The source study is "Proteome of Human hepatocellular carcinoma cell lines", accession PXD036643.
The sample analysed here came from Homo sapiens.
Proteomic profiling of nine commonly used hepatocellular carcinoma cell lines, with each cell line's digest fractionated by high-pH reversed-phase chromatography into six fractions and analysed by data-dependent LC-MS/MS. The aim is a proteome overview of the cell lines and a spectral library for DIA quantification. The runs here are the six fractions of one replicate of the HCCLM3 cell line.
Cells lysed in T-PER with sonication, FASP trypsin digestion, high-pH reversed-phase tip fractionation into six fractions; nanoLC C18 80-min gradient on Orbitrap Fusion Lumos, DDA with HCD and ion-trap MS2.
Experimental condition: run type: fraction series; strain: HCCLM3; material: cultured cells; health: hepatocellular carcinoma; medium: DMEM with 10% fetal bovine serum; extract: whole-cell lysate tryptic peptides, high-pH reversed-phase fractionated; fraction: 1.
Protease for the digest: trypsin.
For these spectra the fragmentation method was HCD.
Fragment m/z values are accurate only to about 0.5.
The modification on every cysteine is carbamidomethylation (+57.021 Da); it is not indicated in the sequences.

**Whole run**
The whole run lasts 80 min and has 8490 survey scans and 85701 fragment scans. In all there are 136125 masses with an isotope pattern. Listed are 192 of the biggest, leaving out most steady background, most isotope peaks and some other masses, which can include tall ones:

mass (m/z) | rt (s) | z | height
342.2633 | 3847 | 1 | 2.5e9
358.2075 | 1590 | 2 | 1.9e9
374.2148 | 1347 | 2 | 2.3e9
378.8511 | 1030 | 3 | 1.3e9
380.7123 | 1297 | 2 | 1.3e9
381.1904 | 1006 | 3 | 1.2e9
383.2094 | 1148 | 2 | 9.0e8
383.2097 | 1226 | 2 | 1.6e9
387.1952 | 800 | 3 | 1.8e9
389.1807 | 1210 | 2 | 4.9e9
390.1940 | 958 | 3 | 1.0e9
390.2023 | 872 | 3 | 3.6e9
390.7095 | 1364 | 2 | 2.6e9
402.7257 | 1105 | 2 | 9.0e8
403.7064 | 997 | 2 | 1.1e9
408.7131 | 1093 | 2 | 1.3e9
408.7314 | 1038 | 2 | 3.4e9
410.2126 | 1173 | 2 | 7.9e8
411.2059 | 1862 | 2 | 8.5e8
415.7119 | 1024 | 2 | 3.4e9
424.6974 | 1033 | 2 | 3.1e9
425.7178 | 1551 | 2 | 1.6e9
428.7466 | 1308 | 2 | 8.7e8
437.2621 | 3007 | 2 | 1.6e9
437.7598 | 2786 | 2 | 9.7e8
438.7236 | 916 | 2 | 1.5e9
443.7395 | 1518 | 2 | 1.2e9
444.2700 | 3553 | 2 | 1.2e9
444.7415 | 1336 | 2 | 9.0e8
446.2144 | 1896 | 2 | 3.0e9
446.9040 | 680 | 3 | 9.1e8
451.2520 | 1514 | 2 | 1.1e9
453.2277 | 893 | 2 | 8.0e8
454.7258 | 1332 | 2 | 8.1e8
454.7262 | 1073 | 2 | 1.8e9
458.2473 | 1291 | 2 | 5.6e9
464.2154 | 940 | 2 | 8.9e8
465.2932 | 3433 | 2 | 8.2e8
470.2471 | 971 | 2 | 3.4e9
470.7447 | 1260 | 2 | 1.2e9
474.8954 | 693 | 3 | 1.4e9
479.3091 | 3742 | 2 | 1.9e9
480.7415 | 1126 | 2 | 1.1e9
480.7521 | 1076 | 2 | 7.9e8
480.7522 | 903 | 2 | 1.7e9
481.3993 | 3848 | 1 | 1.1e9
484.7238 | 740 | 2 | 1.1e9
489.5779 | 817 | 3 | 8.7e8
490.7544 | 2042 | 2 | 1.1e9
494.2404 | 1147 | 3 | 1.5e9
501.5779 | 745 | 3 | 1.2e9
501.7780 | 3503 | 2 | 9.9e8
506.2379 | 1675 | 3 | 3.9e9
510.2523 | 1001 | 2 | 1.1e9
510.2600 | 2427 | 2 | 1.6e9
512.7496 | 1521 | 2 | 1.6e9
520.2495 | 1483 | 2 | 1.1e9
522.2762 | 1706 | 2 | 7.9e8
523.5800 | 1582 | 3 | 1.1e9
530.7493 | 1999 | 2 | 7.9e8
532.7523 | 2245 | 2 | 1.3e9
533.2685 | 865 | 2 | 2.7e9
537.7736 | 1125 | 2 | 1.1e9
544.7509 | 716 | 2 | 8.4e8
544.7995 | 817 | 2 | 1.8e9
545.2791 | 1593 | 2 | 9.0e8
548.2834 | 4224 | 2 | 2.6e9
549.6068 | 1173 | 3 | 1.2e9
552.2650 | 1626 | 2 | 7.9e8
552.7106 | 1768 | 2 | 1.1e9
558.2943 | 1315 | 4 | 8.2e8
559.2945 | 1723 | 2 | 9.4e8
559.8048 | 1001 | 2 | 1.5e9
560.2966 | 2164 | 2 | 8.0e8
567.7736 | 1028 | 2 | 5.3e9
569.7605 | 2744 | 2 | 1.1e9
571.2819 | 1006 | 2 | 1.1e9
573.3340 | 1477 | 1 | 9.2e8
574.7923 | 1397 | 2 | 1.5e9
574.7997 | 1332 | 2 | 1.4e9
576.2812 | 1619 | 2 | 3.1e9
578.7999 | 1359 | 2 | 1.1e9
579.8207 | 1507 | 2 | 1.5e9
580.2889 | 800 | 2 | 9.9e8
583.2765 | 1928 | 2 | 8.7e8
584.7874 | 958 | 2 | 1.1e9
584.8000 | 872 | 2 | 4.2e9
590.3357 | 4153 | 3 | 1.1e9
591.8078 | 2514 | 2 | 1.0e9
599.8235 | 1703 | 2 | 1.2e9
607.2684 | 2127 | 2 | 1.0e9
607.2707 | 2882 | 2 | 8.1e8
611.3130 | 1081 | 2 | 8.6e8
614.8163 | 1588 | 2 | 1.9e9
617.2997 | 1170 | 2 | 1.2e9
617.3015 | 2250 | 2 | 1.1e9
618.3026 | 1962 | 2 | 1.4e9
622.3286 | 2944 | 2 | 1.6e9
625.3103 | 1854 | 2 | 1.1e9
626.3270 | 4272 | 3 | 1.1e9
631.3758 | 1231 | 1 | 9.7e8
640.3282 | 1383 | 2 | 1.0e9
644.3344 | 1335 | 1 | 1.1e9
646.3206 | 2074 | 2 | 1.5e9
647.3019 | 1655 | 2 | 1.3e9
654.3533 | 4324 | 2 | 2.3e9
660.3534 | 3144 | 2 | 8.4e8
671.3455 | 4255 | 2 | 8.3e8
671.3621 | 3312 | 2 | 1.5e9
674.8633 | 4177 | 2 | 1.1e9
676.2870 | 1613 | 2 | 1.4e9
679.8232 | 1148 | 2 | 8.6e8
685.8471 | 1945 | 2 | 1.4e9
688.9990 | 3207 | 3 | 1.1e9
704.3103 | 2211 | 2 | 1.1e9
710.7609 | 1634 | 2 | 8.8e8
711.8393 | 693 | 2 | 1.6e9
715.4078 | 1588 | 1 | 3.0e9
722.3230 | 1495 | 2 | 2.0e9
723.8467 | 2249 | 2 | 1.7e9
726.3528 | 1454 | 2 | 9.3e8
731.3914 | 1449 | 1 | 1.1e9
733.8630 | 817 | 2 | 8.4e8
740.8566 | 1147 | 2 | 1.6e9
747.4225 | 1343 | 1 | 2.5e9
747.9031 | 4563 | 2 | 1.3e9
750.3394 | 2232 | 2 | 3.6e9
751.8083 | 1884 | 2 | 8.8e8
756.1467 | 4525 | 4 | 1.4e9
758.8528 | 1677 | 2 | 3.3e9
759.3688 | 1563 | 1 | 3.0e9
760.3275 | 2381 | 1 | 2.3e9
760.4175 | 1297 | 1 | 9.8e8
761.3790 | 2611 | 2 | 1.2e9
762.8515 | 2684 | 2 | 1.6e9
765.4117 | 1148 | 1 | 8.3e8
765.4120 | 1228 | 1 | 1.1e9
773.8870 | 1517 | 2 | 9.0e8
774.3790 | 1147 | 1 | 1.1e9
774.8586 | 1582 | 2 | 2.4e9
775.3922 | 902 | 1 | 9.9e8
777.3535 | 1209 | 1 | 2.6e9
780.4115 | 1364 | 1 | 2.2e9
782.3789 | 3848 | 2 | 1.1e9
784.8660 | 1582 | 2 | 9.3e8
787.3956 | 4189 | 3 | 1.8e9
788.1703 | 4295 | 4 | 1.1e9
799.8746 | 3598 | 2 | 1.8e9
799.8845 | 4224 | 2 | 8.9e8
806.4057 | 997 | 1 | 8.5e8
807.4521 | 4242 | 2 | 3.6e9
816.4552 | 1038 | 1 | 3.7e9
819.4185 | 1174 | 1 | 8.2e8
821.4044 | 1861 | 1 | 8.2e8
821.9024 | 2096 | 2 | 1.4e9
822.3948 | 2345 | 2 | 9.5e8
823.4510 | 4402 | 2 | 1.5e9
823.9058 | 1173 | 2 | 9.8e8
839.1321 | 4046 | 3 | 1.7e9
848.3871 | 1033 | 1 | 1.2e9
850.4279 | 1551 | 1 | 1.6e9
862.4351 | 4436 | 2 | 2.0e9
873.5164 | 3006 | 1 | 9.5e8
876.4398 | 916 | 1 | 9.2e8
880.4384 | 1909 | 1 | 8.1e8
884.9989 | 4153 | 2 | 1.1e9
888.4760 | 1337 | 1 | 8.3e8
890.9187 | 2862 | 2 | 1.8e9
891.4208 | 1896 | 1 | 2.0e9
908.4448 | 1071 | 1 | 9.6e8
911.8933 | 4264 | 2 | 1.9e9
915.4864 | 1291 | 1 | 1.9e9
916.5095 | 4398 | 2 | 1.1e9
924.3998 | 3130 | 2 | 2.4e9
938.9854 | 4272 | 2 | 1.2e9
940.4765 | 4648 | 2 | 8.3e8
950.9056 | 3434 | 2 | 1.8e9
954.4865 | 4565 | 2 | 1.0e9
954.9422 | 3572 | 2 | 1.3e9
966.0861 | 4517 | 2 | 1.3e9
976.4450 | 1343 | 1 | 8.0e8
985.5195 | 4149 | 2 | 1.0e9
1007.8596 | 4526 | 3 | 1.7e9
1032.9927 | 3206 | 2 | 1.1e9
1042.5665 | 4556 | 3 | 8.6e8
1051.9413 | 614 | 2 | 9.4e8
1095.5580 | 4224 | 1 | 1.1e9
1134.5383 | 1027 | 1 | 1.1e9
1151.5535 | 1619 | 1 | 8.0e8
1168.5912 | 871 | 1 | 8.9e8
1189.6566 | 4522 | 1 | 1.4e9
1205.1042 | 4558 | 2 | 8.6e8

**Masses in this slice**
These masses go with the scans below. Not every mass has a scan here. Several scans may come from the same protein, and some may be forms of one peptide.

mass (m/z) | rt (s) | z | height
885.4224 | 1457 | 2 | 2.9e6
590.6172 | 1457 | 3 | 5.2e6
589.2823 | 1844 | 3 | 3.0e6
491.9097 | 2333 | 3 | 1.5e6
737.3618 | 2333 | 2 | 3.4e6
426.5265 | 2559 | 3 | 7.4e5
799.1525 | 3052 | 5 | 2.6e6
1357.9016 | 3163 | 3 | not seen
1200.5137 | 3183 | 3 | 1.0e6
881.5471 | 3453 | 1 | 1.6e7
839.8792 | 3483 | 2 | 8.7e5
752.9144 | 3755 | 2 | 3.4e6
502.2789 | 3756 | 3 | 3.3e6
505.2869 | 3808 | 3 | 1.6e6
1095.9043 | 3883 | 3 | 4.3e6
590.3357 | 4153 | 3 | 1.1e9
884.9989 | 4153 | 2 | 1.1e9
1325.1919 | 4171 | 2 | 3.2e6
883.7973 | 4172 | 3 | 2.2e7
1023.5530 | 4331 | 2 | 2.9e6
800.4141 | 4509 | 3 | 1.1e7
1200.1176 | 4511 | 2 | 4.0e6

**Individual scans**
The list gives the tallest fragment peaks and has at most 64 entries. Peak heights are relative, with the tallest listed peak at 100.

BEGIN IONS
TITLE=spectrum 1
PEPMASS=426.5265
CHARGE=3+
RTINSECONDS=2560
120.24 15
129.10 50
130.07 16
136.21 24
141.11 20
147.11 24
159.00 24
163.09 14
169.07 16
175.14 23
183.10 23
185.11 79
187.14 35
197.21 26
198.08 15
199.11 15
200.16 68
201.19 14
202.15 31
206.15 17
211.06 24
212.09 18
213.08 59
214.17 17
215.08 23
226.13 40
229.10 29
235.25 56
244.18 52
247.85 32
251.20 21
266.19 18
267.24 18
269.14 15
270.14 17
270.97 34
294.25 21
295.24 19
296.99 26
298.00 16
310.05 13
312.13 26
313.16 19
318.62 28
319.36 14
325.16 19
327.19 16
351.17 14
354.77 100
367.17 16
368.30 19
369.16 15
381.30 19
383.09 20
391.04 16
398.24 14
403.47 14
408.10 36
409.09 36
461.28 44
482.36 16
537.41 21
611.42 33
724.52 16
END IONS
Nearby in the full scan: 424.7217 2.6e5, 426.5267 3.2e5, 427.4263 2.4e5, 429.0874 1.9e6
Ions assigned: y1-H2O or b2^2 = 129.10 | y1 = 147.11 | a2 = 229.10 | y4^2 = 247.85 | b5^2 = 270.97
Top hit: QQVPSEDSMEK
Match confidence: 45%
Other contenders: n/a
Protein: Kinesin-like protein KIF20A (KIF20A, O95235), if the peptide is right

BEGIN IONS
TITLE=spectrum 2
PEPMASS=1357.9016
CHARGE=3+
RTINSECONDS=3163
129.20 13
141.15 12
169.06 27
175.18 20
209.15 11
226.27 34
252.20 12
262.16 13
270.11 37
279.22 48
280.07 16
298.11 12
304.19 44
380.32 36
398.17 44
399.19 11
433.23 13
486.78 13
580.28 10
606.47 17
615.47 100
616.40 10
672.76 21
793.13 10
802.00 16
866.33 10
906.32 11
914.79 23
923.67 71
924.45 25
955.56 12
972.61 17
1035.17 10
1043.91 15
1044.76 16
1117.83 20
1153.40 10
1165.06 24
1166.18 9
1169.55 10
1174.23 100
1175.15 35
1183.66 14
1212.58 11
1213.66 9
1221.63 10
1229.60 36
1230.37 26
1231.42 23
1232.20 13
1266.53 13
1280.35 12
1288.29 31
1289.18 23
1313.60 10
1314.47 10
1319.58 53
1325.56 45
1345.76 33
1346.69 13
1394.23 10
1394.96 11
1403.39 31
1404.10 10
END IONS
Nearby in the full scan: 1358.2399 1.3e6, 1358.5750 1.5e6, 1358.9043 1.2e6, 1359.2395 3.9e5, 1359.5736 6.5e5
Ions assigned: y1 = 175.18 | b2-NH3 = 209.15 | b2 = 226.27 | b3-H2O = 279.22 | y2 = 304.19 | b4-H2O = 380.32 | b4 = 398.17 | b4+i = 399.19 | y3 = 433.23 | y8^2 = 486.78 | y10^2 = 615.47 | y13^2 = 802.00 | y15^2 = 923.67 | y8-NH3 = 955.56 | y8 = 972.61 | y18-H3PO4^2 or y26-H2O^3 = 1043.91 | b11 = 1169.55 | y20-H3PO4^2 = 1174.23 | y10-NH3 = 1212.58 | y10-NH3+i = 1213.66 | y10 = 1229.60 | b12-H2O = 1266.53 | y22-H3PO4^2 = 1288.29 | parent-H3PO4^3 = 1325.56 | y23-H3PO4^2 = 1345.76 | y23^2 = 1394.96 | y24-H3PO4^2 = 1403.39
Top hit: KPATPAEDDEDDDIDLFGS[+79.9663]DNEEEDKEAAQLREER
Match confidence: 95%
Other contenders: n/a
Protein: Elongation factor 1-delta (EEF1D, P29692)

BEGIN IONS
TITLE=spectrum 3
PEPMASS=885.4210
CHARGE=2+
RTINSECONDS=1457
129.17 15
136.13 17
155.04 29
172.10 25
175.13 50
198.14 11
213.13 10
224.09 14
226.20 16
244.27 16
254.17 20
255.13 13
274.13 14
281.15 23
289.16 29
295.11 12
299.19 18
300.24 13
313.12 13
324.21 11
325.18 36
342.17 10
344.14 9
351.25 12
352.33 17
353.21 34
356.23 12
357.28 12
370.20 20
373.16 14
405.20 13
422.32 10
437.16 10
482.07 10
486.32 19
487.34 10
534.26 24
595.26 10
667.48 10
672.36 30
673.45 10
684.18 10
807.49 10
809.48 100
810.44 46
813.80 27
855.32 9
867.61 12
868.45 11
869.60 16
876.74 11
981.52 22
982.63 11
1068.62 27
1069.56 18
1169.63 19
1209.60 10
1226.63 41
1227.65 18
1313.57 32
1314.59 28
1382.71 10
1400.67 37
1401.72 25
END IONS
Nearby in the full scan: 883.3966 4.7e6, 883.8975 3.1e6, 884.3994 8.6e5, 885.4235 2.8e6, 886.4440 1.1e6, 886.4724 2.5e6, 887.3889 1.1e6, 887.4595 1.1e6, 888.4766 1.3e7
Ions assigned: y1 = 175.13 | b3-H2O = 224.09 | y2 = 274.13 | b4-H2O = 281.15 | b4 = 299.19 | a5 = 342.17 | y3-NH3 = 356.23 | b5 = 370.20 | y3 = 373.16 | y4 = 486.32 | y6 = 672.36 | y6+i = 673.45 | y7 = 809.48 | y7+i = 810.44 | y9 = 981.52 | y9+i = 982.63 | y10 = 1068.62 | y10+i = 1069.56 | y11 = 1169.63 | y12-NH3 = 1209.60 | y12 = 1226.63 | y12+i = 1227.65 | y13 = 1313.57 | y13+i = 1314.59 | y14-H2O = 1382.71 | y14 = 1400.67 | y14+i = 1401.72
Top hit: SGPGASSGTSGDHGELVVR
Match confidence: 99%
Other contenders: n/a
Protein: Elongation factor 1-delta (EEF1D, P29692)

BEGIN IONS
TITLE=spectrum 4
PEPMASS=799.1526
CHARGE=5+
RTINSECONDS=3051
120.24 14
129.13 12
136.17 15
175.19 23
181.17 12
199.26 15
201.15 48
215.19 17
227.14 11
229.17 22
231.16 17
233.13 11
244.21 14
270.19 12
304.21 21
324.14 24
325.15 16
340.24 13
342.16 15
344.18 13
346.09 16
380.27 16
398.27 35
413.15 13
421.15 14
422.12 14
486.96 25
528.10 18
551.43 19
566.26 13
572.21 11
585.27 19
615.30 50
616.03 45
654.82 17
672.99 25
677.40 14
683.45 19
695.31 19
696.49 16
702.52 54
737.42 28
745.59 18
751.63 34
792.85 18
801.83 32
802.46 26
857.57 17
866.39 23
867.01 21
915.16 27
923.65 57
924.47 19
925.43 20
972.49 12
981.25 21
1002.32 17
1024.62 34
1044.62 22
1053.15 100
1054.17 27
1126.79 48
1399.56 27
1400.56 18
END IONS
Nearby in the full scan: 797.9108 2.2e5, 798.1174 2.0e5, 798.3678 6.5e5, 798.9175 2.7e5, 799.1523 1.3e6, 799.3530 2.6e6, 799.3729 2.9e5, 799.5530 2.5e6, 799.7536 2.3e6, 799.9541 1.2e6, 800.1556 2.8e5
Compared with scan 2, the neutral mass is about 79.96 Da lighter. The peaks in common include scan 2's b4, y1, y2, y8, y8^2, y10^2, y13^2 and y15^2.
Ions assigned: imm. F = 120.24 | y1 = 175.19 | y2 = 304.21 | b4-H2O = 380.27 | b4 = 398.27 | y8^2 = 486.96 | y9^2 = 551.43 | b6 = 566.26 | b11^2 = 585.27 | y10^2 = 615.30 | y11^2 = 672.99 | b7-H2O = 677.40 | y17^3 = 683.45 | b7 = 695.31 | y5 = 702.52 | y12^2 = 737.42 | y19^3 = 751.63 | y13^2 = 801.83 | y15^2 = 923.65 | b9 = 925.43 | y8 = 972.49 | y16^2 = 981.25 | y17^2 = 1024.62 | y18^2 = 1053.15 | y19^2 = 1126.79 | b13 = 1399.56 | b13+i = 1400.56
Top hit: KPATPAEDDEDDDIDLFGSDNEEEDKEAAQLREER
Match confidence: 99%
Other contenders: n/a
Protein: Elongation factor 1-delta (EEF1D, P29692)

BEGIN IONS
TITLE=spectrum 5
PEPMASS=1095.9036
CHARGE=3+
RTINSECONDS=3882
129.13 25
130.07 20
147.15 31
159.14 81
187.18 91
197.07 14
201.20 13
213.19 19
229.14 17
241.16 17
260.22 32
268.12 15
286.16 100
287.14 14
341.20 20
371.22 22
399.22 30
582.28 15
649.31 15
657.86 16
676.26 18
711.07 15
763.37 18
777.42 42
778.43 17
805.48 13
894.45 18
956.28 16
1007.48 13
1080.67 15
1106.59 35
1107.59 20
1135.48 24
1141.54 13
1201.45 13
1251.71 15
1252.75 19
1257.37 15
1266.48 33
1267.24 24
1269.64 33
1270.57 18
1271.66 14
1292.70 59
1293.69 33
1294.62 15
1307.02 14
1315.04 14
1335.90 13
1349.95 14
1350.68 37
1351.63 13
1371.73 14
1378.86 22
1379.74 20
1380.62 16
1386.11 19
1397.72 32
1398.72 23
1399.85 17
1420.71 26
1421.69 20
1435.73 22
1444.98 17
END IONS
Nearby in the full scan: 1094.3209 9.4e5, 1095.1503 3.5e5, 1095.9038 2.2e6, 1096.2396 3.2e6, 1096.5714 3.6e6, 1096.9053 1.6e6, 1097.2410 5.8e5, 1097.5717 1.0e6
Ions assigned: y1-H2O = 129.13 | y1 = 147.15 | a2 = 159.14 | b2 = 187.18 | y2 = 260.22 | b3-H2O = 268.12 | b3 = 286.16 | y3-H2O or a4 = 371.22 | b4 = 399.22 | y14^2 = 805.48 | b10 = 1080.67 | y10 = 1106.59 | y10+i = 1107.59 | y11-H2O = 1251.71 | b23^2 or y23^2 = 1266.48 | y11 = 1269.64 | y11+i = 1270.57 | b12 = 1292.70 | b12+i = 1293.69 | b24^2 = 1315.04 | y25^2 = 1378.86 | y12 = 1397.72 | y12+i = 1398.72 | a14 = 1420.71
Top hit: SVVLMSHLGRPDGVPMPDKYSLEPVAVELK with a sodium ion in place of a proton (+21.982 Da); the site is not settled
Match confidence: 90%
Other contenders: n/a
Protein: Phosphoglycerate kinase 1 (PGK1, P00558)

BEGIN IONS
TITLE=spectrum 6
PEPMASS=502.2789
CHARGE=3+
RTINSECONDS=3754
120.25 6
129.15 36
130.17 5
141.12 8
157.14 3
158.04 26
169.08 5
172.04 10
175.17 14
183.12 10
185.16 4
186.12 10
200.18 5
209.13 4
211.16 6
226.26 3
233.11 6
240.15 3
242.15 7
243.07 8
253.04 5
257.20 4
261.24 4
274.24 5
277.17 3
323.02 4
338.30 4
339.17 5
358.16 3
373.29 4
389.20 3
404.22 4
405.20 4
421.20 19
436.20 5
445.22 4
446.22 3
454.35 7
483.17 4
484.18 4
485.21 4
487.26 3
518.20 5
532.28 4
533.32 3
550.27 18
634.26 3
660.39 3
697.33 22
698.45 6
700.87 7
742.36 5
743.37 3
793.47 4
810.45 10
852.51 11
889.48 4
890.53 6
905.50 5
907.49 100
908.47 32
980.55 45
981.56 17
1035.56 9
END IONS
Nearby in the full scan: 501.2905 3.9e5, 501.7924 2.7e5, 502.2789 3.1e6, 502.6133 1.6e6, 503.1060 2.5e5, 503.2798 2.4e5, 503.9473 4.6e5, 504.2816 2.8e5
Ions assigned: a2 or y1-NH3 = 158.04 | b2-NH3 = 169.08 | y1 = 175.17 | b2 = 186.12 | b3 = 243.07 | y2 = 274.24 | y3-NH3 = 404.22 | y3 = 421.20 | y7^2 = 454.35 | y4-H2O = 532.28 | y4 = 550.27 | y11^2 = 660.39 | y5 = 697.33 | y5+i = 698.45 | y6 = 810.45 | y7-H2O = 889.48 | y7 = 907.49 | y7+i = 908.47 | y8 = 1035.56
Top hit: NAGNLKPLFEFVR
Match confidence: 99%
Other contenders: n/a
Protein: Elongator complex protein 6 (ELP6, Q0PNE2)

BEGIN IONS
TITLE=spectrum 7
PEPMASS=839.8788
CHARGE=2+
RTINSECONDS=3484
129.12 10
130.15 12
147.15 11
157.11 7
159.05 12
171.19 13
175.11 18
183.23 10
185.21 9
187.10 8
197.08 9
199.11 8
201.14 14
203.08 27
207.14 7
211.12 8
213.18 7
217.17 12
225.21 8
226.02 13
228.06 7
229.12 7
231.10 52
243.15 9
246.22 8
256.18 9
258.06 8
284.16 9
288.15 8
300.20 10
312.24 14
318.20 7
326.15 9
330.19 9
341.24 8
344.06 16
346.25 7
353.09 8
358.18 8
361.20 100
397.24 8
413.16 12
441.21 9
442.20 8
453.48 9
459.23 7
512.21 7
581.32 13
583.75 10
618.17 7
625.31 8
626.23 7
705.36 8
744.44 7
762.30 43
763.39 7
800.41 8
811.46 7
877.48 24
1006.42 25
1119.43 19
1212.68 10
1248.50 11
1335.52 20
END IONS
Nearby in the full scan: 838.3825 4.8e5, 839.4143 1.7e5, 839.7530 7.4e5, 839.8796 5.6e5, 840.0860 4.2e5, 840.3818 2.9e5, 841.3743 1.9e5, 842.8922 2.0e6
Ions assigned: y1-H2O = 157.11 | imm. W = 159.05 | y1 = 175.11 | a2 = 203.08 | b2-H2O = 213.18 | b2 = 231.10 | b3-H2O = 326.15 | b3 = 344.06 | y2 = 361.20 | b4-H2O = 413.16 | y3-NH3 = 459.23 | y5 = 618.17 | y6 = 705.36 | y7-H2O = 744.44 | y7 = 762.30 | y7+i = 763.39 | y8 = 877.48 | y9 = 1006.42 | y10 = 1119.43 | y11 = 1248.50 | y12 = 1335.52
Top hit: TELSELEDGSAADWR
Match confidence: 99%
Other contenders: n/a
Protein: ETS translocation variant 3 (ETV3, P41162)

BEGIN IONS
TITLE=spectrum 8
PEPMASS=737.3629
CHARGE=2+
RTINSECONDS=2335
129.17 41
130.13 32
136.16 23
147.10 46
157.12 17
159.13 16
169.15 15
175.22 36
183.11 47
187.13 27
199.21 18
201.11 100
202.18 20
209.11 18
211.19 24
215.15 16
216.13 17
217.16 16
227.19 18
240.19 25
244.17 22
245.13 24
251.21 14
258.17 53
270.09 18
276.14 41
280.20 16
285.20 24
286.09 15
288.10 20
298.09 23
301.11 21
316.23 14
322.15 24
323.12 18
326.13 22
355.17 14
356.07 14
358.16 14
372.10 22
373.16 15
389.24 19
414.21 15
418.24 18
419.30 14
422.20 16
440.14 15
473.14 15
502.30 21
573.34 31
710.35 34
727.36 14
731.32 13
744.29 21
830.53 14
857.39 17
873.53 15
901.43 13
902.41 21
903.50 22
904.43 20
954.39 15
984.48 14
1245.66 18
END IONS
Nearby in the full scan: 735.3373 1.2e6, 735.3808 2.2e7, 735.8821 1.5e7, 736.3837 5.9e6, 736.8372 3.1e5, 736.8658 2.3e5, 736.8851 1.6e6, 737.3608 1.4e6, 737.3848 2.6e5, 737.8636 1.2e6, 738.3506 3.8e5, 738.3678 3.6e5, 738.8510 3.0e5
Ions assigned: y1-H2O = 129.17 | imm. Y = 136.16 | y1 = 147.10 | a2 = 201.11 | y2-H2O = 258.17 | y2 = 276.14 | a3 = 316.23 | b3-H2O = 326.13 | y3 = 389.24 | b4 = 473.14 | y4 = 502.30 | y5 = 573.34 | y6 = 710.35 | y7 = 873.53 | b7 = 901.43 | b8-H2O = 954.39 | y8-NH3 = 984.48 | y10 = 1245.66
Top hit: EVDEQYHALLEK
Match confidence: 99%
Other contenders: n/a
Protein: Cerebellar degeneration-related protein 2-like (CDR2L, Q86X02)

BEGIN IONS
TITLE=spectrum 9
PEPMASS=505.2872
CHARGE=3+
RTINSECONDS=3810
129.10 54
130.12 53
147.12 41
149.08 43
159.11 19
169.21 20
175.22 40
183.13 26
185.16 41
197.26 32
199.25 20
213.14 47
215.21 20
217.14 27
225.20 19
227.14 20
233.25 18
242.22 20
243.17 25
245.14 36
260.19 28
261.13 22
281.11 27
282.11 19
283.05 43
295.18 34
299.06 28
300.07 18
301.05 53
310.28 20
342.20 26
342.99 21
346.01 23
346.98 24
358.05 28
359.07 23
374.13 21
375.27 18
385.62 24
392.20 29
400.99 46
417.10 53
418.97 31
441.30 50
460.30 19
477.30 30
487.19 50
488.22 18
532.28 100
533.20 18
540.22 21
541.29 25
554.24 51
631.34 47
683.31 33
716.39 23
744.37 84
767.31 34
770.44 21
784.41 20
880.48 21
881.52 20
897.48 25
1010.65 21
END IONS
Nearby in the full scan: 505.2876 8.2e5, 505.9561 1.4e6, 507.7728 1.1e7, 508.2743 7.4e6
Ions assigned: a1 or y1-H2O = 129.10 | y1 = 147.12 | a2 or y2-H2O = 242.22 | y2-NH3 = 243.17 | y2 = 260.19 | y6^2 = 385.62 | b10^3 = 418.97 | b7^2 = 441.30 | b4 = 532.28 | b4+i = 533.20 | b9^2 = 554.24 | b5 = 631.34 | b6 = 744.37 | y6 = 770.44 | b8 = 1010.65
Top hit: RLFDVLHEPFLK
Match confidence: 99%
Other contenders: n/a
Protein: DNA excision repair protein ERCC-1 (ERCC1, P07992)

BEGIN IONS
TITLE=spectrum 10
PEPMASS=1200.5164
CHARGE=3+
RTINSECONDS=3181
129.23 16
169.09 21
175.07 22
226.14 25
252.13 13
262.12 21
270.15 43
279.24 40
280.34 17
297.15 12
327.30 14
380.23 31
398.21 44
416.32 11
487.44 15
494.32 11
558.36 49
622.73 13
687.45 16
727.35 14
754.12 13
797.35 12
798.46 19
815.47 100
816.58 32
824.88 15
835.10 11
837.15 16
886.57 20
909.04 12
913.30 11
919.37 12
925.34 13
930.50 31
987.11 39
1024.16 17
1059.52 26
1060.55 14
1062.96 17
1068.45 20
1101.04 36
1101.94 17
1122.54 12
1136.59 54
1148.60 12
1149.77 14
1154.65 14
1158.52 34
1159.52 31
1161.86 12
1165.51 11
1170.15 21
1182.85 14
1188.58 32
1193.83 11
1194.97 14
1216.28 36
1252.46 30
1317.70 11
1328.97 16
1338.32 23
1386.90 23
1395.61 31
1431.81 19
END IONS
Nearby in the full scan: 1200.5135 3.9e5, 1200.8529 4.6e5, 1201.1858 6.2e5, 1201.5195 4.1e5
Compared with scan 4, this peptide measures about 392.20 Da lighter. The peaks in common include scan 4's b4, b9 and y1.
Ions assigned: y1 = 175.07 | b2 = 226.14 | y2-H2O = 270.15 | b3-H2O = 279.24 | b3 = 297.15 | b4-H2O = 380.23 | b4 = 398.21 | y3 = 416.32 | y5 = 558.36 | y6 = 687.45 | y19^3 = 727.35 | y7-NH3 = 798.46 | y7 = 815.47 | y7+i = 816.58 | y16^2 = 919.37 | b9 = 925.34 | y8 = 930.50 | y9 = 1059.52 | y9+i = 1060.55 | y28^3 = 1068.45 | y20^2 = 1158.52 | y10 = 1188.58 | y21^2 = 1216.28 | y11 = 1317.70 | y23^2 = 1338.32 | y24^2 = 1395.61 | y12 = 1431.81
Top hit: KPATPAEDDEDDDIDLFGSDNEEEDKEAAQLR plus a sodium ion in place of a proton (+21.982 Da), site not determined
Match confidence: 90%
Other contenders: n/a
Protein: Elongation factor 1-delta (EEF1D, P29692)

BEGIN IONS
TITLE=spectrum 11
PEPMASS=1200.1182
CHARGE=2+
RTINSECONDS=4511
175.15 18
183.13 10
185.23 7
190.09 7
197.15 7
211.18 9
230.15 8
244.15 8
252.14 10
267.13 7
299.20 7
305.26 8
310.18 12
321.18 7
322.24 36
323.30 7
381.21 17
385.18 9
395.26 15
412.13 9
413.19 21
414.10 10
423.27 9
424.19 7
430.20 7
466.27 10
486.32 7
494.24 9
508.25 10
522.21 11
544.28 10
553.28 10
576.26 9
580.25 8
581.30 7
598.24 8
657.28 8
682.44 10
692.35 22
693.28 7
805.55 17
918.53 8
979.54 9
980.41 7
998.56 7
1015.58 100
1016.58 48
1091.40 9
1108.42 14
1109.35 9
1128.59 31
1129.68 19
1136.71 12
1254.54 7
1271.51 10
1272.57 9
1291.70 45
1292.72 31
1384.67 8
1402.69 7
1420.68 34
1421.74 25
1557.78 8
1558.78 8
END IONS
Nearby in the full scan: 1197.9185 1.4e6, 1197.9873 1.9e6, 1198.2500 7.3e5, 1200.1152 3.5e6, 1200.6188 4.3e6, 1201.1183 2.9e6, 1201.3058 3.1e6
Ions assigned: y1 = 175.15 | b2 = 185.23 | b3 = 299.20 | y2-NH3 = 305.26 | y2 = 322.24 | y4 = 522.21 | b6-NH3 = 598.24 | y6 = 692.35 | y6+i = 693.28 | y7 = 805.55 | y8 = 918.53 | b9 = 979.54 | b9+i = 980.41 | y9-NH3 = 998.56 | y9 = 1015.58 | y9+i = 1016.58 | b10-NH3 = 1091.40 | b10 = 1108.42 | b10+i = 1109.35 | y10 = 1128.59 | y10+i = 1129.68 | b11-NH3 = 1254.54 | b11 = 1271.51 | b11+i = 1272.57 | y11 = 1291.70 | y11+i = 1292.72 | b12 = 1384.67 | y12-H2O = 1402.69 | y12 = 1420.68 | y12+i = 1421.74 | y13 = 1557.78 | y13+i = 1558.78
Top hit: IANDNSLNHEYLPILGLAEFR
Match confidence: 99%
Other contenders: n/a
Protein: Aspartate aminotransferase, cytoplasmic (GOT1, P17174)

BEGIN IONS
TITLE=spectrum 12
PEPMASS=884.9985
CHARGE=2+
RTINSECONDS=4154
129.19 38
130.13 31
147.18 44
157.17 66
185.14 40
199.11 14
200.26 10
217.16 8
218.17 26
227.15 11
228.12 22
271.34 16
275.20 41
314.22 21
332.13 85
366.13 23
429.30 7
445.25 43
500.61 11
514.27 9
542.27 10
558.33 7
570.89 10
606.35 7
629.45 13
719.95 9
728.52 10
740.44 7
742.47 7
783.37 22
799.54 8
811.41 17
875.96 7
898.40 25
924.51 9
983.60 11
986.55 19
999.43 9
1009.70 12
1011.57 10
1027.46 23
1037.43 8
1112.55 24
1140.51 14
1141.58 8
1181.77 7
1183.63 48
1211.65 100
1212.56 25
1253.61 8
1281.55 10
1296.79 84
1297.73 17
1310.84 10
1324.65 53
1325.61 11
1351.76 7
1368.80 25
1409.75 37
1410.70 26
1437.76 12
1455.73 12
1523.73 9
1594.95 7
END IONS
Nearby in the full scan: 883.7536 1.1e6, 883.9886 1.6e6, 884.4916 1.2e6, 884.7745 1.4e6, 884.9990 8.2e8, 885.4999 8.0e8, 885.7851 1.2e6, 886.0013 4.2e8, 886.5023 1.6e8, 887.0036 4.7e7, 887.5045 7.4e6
Ions assigned: y1-H2O = 129.19 | y1 = 147.18 | a2 = 157.17 | b2 = 185.14 | y2 = 218.17 | y3 = 275.20 | b3 or y4-H2O = 314.22 | y4 = 332.13 | y5 = 445.25 | b9^2 = 514.27 | y6 = 558.33 | b10^2 = 570.89 | b11^2 = 606.35 | y7 = 629.45 | y14^2 = 728.52 | y8 = 742.47 | b7 = 783.37 | parent-H2O^2 = 875.96 | y10 = 986.55 | b9 = 1027.46 | b10 = 1140.51 | b10+i = 1141.58 | b11 = 1211.65 | b11+i = 1212.56 | y12-H2O = 1253.61 | b12 = 1324.65 | b12+i = 1325.61 | y13-NH3 = 1351.76 | y13 = 1368.80 | b13 = 1437.76 | y14 = 1455.73 | a16 = 1594.95
Top hit: ALESPERPFLAILGGAK
Match confidence: 99%
Other contenders: n/a
Protein: Phosphoglycerate kinase 1 (PGK1, P00558)

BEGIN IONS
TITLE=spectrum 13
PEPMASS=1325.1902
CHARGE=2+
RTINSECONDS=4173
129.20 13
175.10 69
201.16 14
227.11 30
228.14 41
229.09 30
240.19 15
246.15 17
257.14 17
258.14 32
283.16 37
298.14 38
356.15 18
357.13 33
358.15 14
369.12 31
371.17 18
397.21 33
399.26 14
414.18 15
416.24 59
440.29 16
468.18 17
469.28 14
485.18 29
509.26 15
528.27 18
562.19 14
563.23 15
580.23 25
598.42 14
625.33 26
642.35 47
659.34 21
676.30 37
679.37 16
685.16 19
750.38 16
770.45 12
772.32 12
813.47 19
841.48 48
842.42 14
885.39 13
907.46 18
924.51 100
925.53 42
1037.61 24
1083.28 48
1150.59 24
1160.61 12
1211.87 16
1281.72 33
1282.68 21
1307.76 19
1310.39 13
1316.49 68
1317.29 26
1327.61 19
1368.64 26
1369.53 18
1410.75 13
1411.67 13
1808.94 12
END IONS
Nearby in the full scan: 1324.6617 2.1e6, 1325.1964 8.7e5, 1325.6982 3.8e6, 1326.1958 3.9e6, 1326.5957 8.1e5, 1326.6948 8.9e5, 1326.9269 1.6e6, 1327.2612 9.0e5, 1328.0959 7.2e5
Ions assigned: y1 = 175.10 | b2 = 228.14 | y2 = 246.15 | b3 = 356.15 | y4-NH3 = 399.26 | y4 = 416.24 | b4-NH3 = 468.18 | b4 = 485.18 | y5-NH3 = 528.27 | b5-H2O = 580.23 | b5 = 598.42 | y6-NH3 = 625.33 | y6 = 642.35 | b13^2 = 750.38 | y7 = 770.45 | a7 = 813.47 | b7 = 841.48 | b7+i = 842.42 | y9-NH3 = 907.46 | y9 = 924.51 | y9+i = 925.53 | y10 = 1037.61 | y20^2 = 1083.28 | y11 = 1150.59 | y22^2 = 1211.87 | y12 = 1281.72 | y12+i = 1282.68 | parent-H2O^2 = 1316.49 | b12 = 1368.64 | b12+i = 1369.53 | y13 = 1410.75 | y13+i = 1411.67 | y17 = 1808.94
Top hit: VQQELSRPGMLEMLLPGQPEAVAR
Match confidence: 99%
Other contenders: n/a
Protein: Glutathione synthetase (GSS, P48637)

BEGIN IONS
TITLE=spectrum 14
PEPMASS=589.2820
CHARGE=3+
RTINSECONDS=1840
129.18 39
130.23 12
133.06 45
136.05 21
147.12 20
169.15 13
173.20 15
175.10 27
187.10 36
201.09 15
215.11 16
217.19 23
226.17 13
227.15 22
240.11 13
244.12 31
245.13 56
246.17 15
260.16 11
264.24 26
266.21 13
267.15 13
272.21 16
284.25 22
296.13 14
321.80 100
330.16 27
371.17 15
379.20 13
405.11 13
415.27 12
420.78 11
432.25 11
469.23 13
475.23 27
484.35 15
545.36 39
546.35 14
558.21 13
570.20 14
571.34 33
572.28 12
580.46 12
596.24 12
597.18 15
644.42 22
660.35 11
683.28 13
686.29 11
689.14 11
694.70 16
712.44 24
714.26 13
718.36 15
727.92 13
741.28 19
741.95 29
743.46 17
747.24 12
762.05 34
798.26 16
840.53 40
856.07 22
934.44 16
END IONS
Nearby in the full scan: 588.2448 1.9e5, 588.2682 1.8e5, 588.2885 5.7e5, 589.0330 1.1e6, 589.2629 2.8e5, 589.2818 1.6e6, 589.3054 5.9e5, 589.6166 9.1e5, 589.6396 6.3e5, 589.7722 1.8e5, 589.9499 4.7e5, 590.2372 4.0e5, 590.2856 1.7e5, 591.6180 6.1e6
Ions assigned: y1-H2O = 129.18 | y1 = 147.12 | b2 = 244.12 | y2-H2O = 266.21 | y2-NH3 = 267.15 | y2 = 284.25 | y7^2 = 420.78 | y4 = 484.35 | y6 = 712.44 | y12^2 = 718.36 | b13^2 = 741.95 | y13^2 = 762.05 | y7 = 840.53
Top hit: DQSDDDHLKDLSLHK
Match confidence: 99%
Other contenders: n/a
Protein: Phospholipid-transporting ATPase ABCA1 (ABCA1, O95477)

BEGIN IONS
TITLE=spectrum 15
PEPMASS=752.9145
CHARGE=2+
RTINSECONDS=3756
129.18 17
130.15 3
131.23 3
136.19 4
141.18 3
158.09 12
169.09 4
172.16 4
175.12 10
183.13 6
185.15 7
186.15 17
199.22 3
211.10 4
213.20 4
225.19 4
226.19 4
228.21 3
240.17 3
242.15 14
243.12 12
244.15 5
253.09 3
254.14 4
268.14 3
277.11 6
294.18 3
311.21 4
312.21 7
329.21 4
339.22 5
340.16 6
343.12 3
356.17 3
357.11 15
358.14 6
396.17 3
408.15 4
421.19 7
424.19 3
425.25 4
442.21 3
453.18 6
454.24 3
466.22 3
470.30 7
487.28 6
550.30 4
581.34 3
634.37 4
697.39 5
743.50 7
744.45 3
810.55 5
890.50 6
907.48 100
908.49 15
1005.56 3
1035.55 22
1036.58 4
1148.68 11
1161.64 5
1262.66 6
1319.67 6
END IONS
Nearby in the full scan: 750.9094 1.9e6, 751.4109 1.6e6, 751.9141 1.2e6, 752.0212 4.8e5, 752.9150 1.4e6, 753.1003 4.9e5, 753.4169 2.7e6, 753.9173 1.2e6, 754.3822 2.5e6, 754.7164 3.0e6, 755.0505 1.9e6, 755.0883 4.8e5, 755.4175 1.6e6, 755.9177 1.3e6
Same neutral mass as scan 6, at another charge and at about the same time. Recurring here: scan 6's b3, y1, y3, y4, y5, y6, y7 and y8.
Ions assigned: a2 or y1-NH3 = 158.09 | b2-NH3 = 169.09 | y1 = 175.12 | b2 = 186.15 | b3-H2O = 225.19 | b3 = 243.12 | a4 = 329.21 | b4-NH3 = 340.16 | b4 = 357.11 | y3 = 421.19 | a5 = 442.21 | b5-NH3 = 453.18 | b5 = 470.30 | y4 = 550.30 | b6-NH3 = 581.34 | y5 = 697.39 | y6 = 810.55 | y7-NH3 = 890.50 | y7 = 907.48 | y7+i = 908.49 | y8 = 1035.55 | y8+i = 1036.58 | y9 = 1148.68 | y10 = 1262.66 | y11 = 1319.67
Top hit: NAGNLKPLFEFVR
Match confidence: 99%
Other contenders: n/a
Protein: Elongator complex protein 6 (ELP6, Q0PNE2)

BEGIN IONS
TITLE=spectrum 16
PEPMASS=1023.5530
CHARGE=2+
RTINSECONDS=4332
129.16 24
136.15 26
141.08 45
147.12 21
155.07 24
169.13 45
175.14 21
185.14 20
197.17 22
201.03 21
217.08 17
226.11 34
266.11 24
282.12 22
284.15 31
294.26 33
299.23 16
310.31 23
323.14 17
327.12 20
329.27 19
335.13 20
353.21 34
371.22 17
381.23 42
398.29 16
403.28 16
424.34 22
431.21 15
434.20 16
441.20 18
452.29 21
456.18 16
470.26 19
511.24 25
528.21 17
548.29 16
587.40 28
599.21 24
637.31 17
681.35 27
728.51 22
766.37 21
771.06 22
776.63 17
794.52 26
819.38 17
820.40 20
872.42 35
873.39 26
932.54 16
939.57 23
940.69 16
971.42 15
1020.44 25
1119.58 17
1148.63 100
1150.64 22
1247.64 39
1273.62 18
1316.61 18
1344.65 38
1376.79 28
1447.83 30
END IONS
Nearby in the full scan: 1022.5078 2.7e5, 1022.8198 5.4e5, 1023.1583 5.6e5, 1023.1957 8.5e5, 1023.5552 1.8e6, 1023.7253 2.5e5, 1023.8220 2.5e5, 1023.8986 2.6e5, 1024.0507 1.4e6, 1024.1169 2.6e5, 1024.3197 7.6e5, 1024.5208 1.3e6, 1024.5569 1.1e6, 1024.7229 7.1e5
Ions assigned: nothing assigned
Top hit: unknown

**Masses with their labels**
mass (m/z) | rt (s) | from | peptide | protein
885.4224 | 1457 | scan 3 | SGPGASSGTSGDHGELVVR | EEF1D
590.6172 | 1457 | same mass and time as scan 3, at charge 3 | SGPGASSGTSGDHGELVVR | EEF1D
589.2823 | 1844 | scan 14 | DQSDDDHLKDLSLHK | ABCA1
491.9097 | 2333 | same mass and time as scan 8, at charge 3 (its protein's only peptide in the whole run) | EVDEQYHALLEK | CDR2L (rests on one peptide)
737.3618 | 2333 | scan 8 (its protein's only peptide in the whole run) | EVDEQYHALLEK | CDR2L (rests on one peptide)
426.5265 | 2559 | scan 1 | QQVPSEDSMEK (only a guess) | KIF20A, if the peptide is right
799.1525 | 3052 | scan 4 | KPATPAEDDEDDDIDLFGSDNEEEDKEAAQLREER | EEF1D
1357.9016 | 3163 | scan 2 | KPATPAEDDEDDDIDLFGS[+79.9663]DNEEEDKEAAQLREER | EEF1D
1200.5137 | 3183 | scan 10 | KPATPAEDDEDDDIDLFGSDNEEEDKEAAQLR with a sodium ion in place of a proton (+21.982 Da) (unlocalised) | EEF1D
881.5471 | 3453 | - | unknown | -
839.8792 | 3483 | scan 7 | TELSELEDGSAADWR | ETV3
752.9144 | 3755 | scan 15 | NAGNLKPLFEFVR | ELP6
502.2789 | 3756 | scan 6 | NAGNLKPLFEFVR | ELP6
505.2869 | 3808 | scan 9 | RLFDVLHEPFLK | ERCC1
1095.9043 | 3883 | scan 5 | SVVLMSHLGRPDGVPMPDKYSLEPVAVELK with a sodium ion in place of a proton (+21.982 Da); the site is not settled | PGK1
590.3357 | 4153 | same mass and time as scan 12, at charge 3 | ALESPERPFLAILGGAK | PGK1
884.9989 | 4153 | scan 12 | ALESPERPFLAILGGAK | PGK1
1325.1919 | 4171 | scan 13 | VQQELSRPGMLEMLLPGQPEAVAR | GSS
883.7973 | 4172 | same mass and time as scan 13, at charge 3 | VQQELSRPGMLEMLLPGQPEAVAR | GSS
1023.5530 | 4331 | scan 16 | unknown | -
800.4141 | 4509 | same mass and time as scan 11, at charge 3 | IANDNSLNHEYLPILGLAEFR | GOT1
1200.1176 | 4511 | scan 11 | IANDNSLNHEYLPILGLAEFR | GOT1

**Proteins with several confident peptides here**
- Scans 2, 3, 4 and 10: 3 peptides of Elongation factor 1-delta (EEF1D, P29692). These scans cover residues 65-83 and 144-178 of its 281 residues.
- Scans 5 and 12: 2 peptides of Phosphoglycerate kinase 1 (PGK1, P00558). These scans cover residues 57-86 and 200-216 of its 417 residues.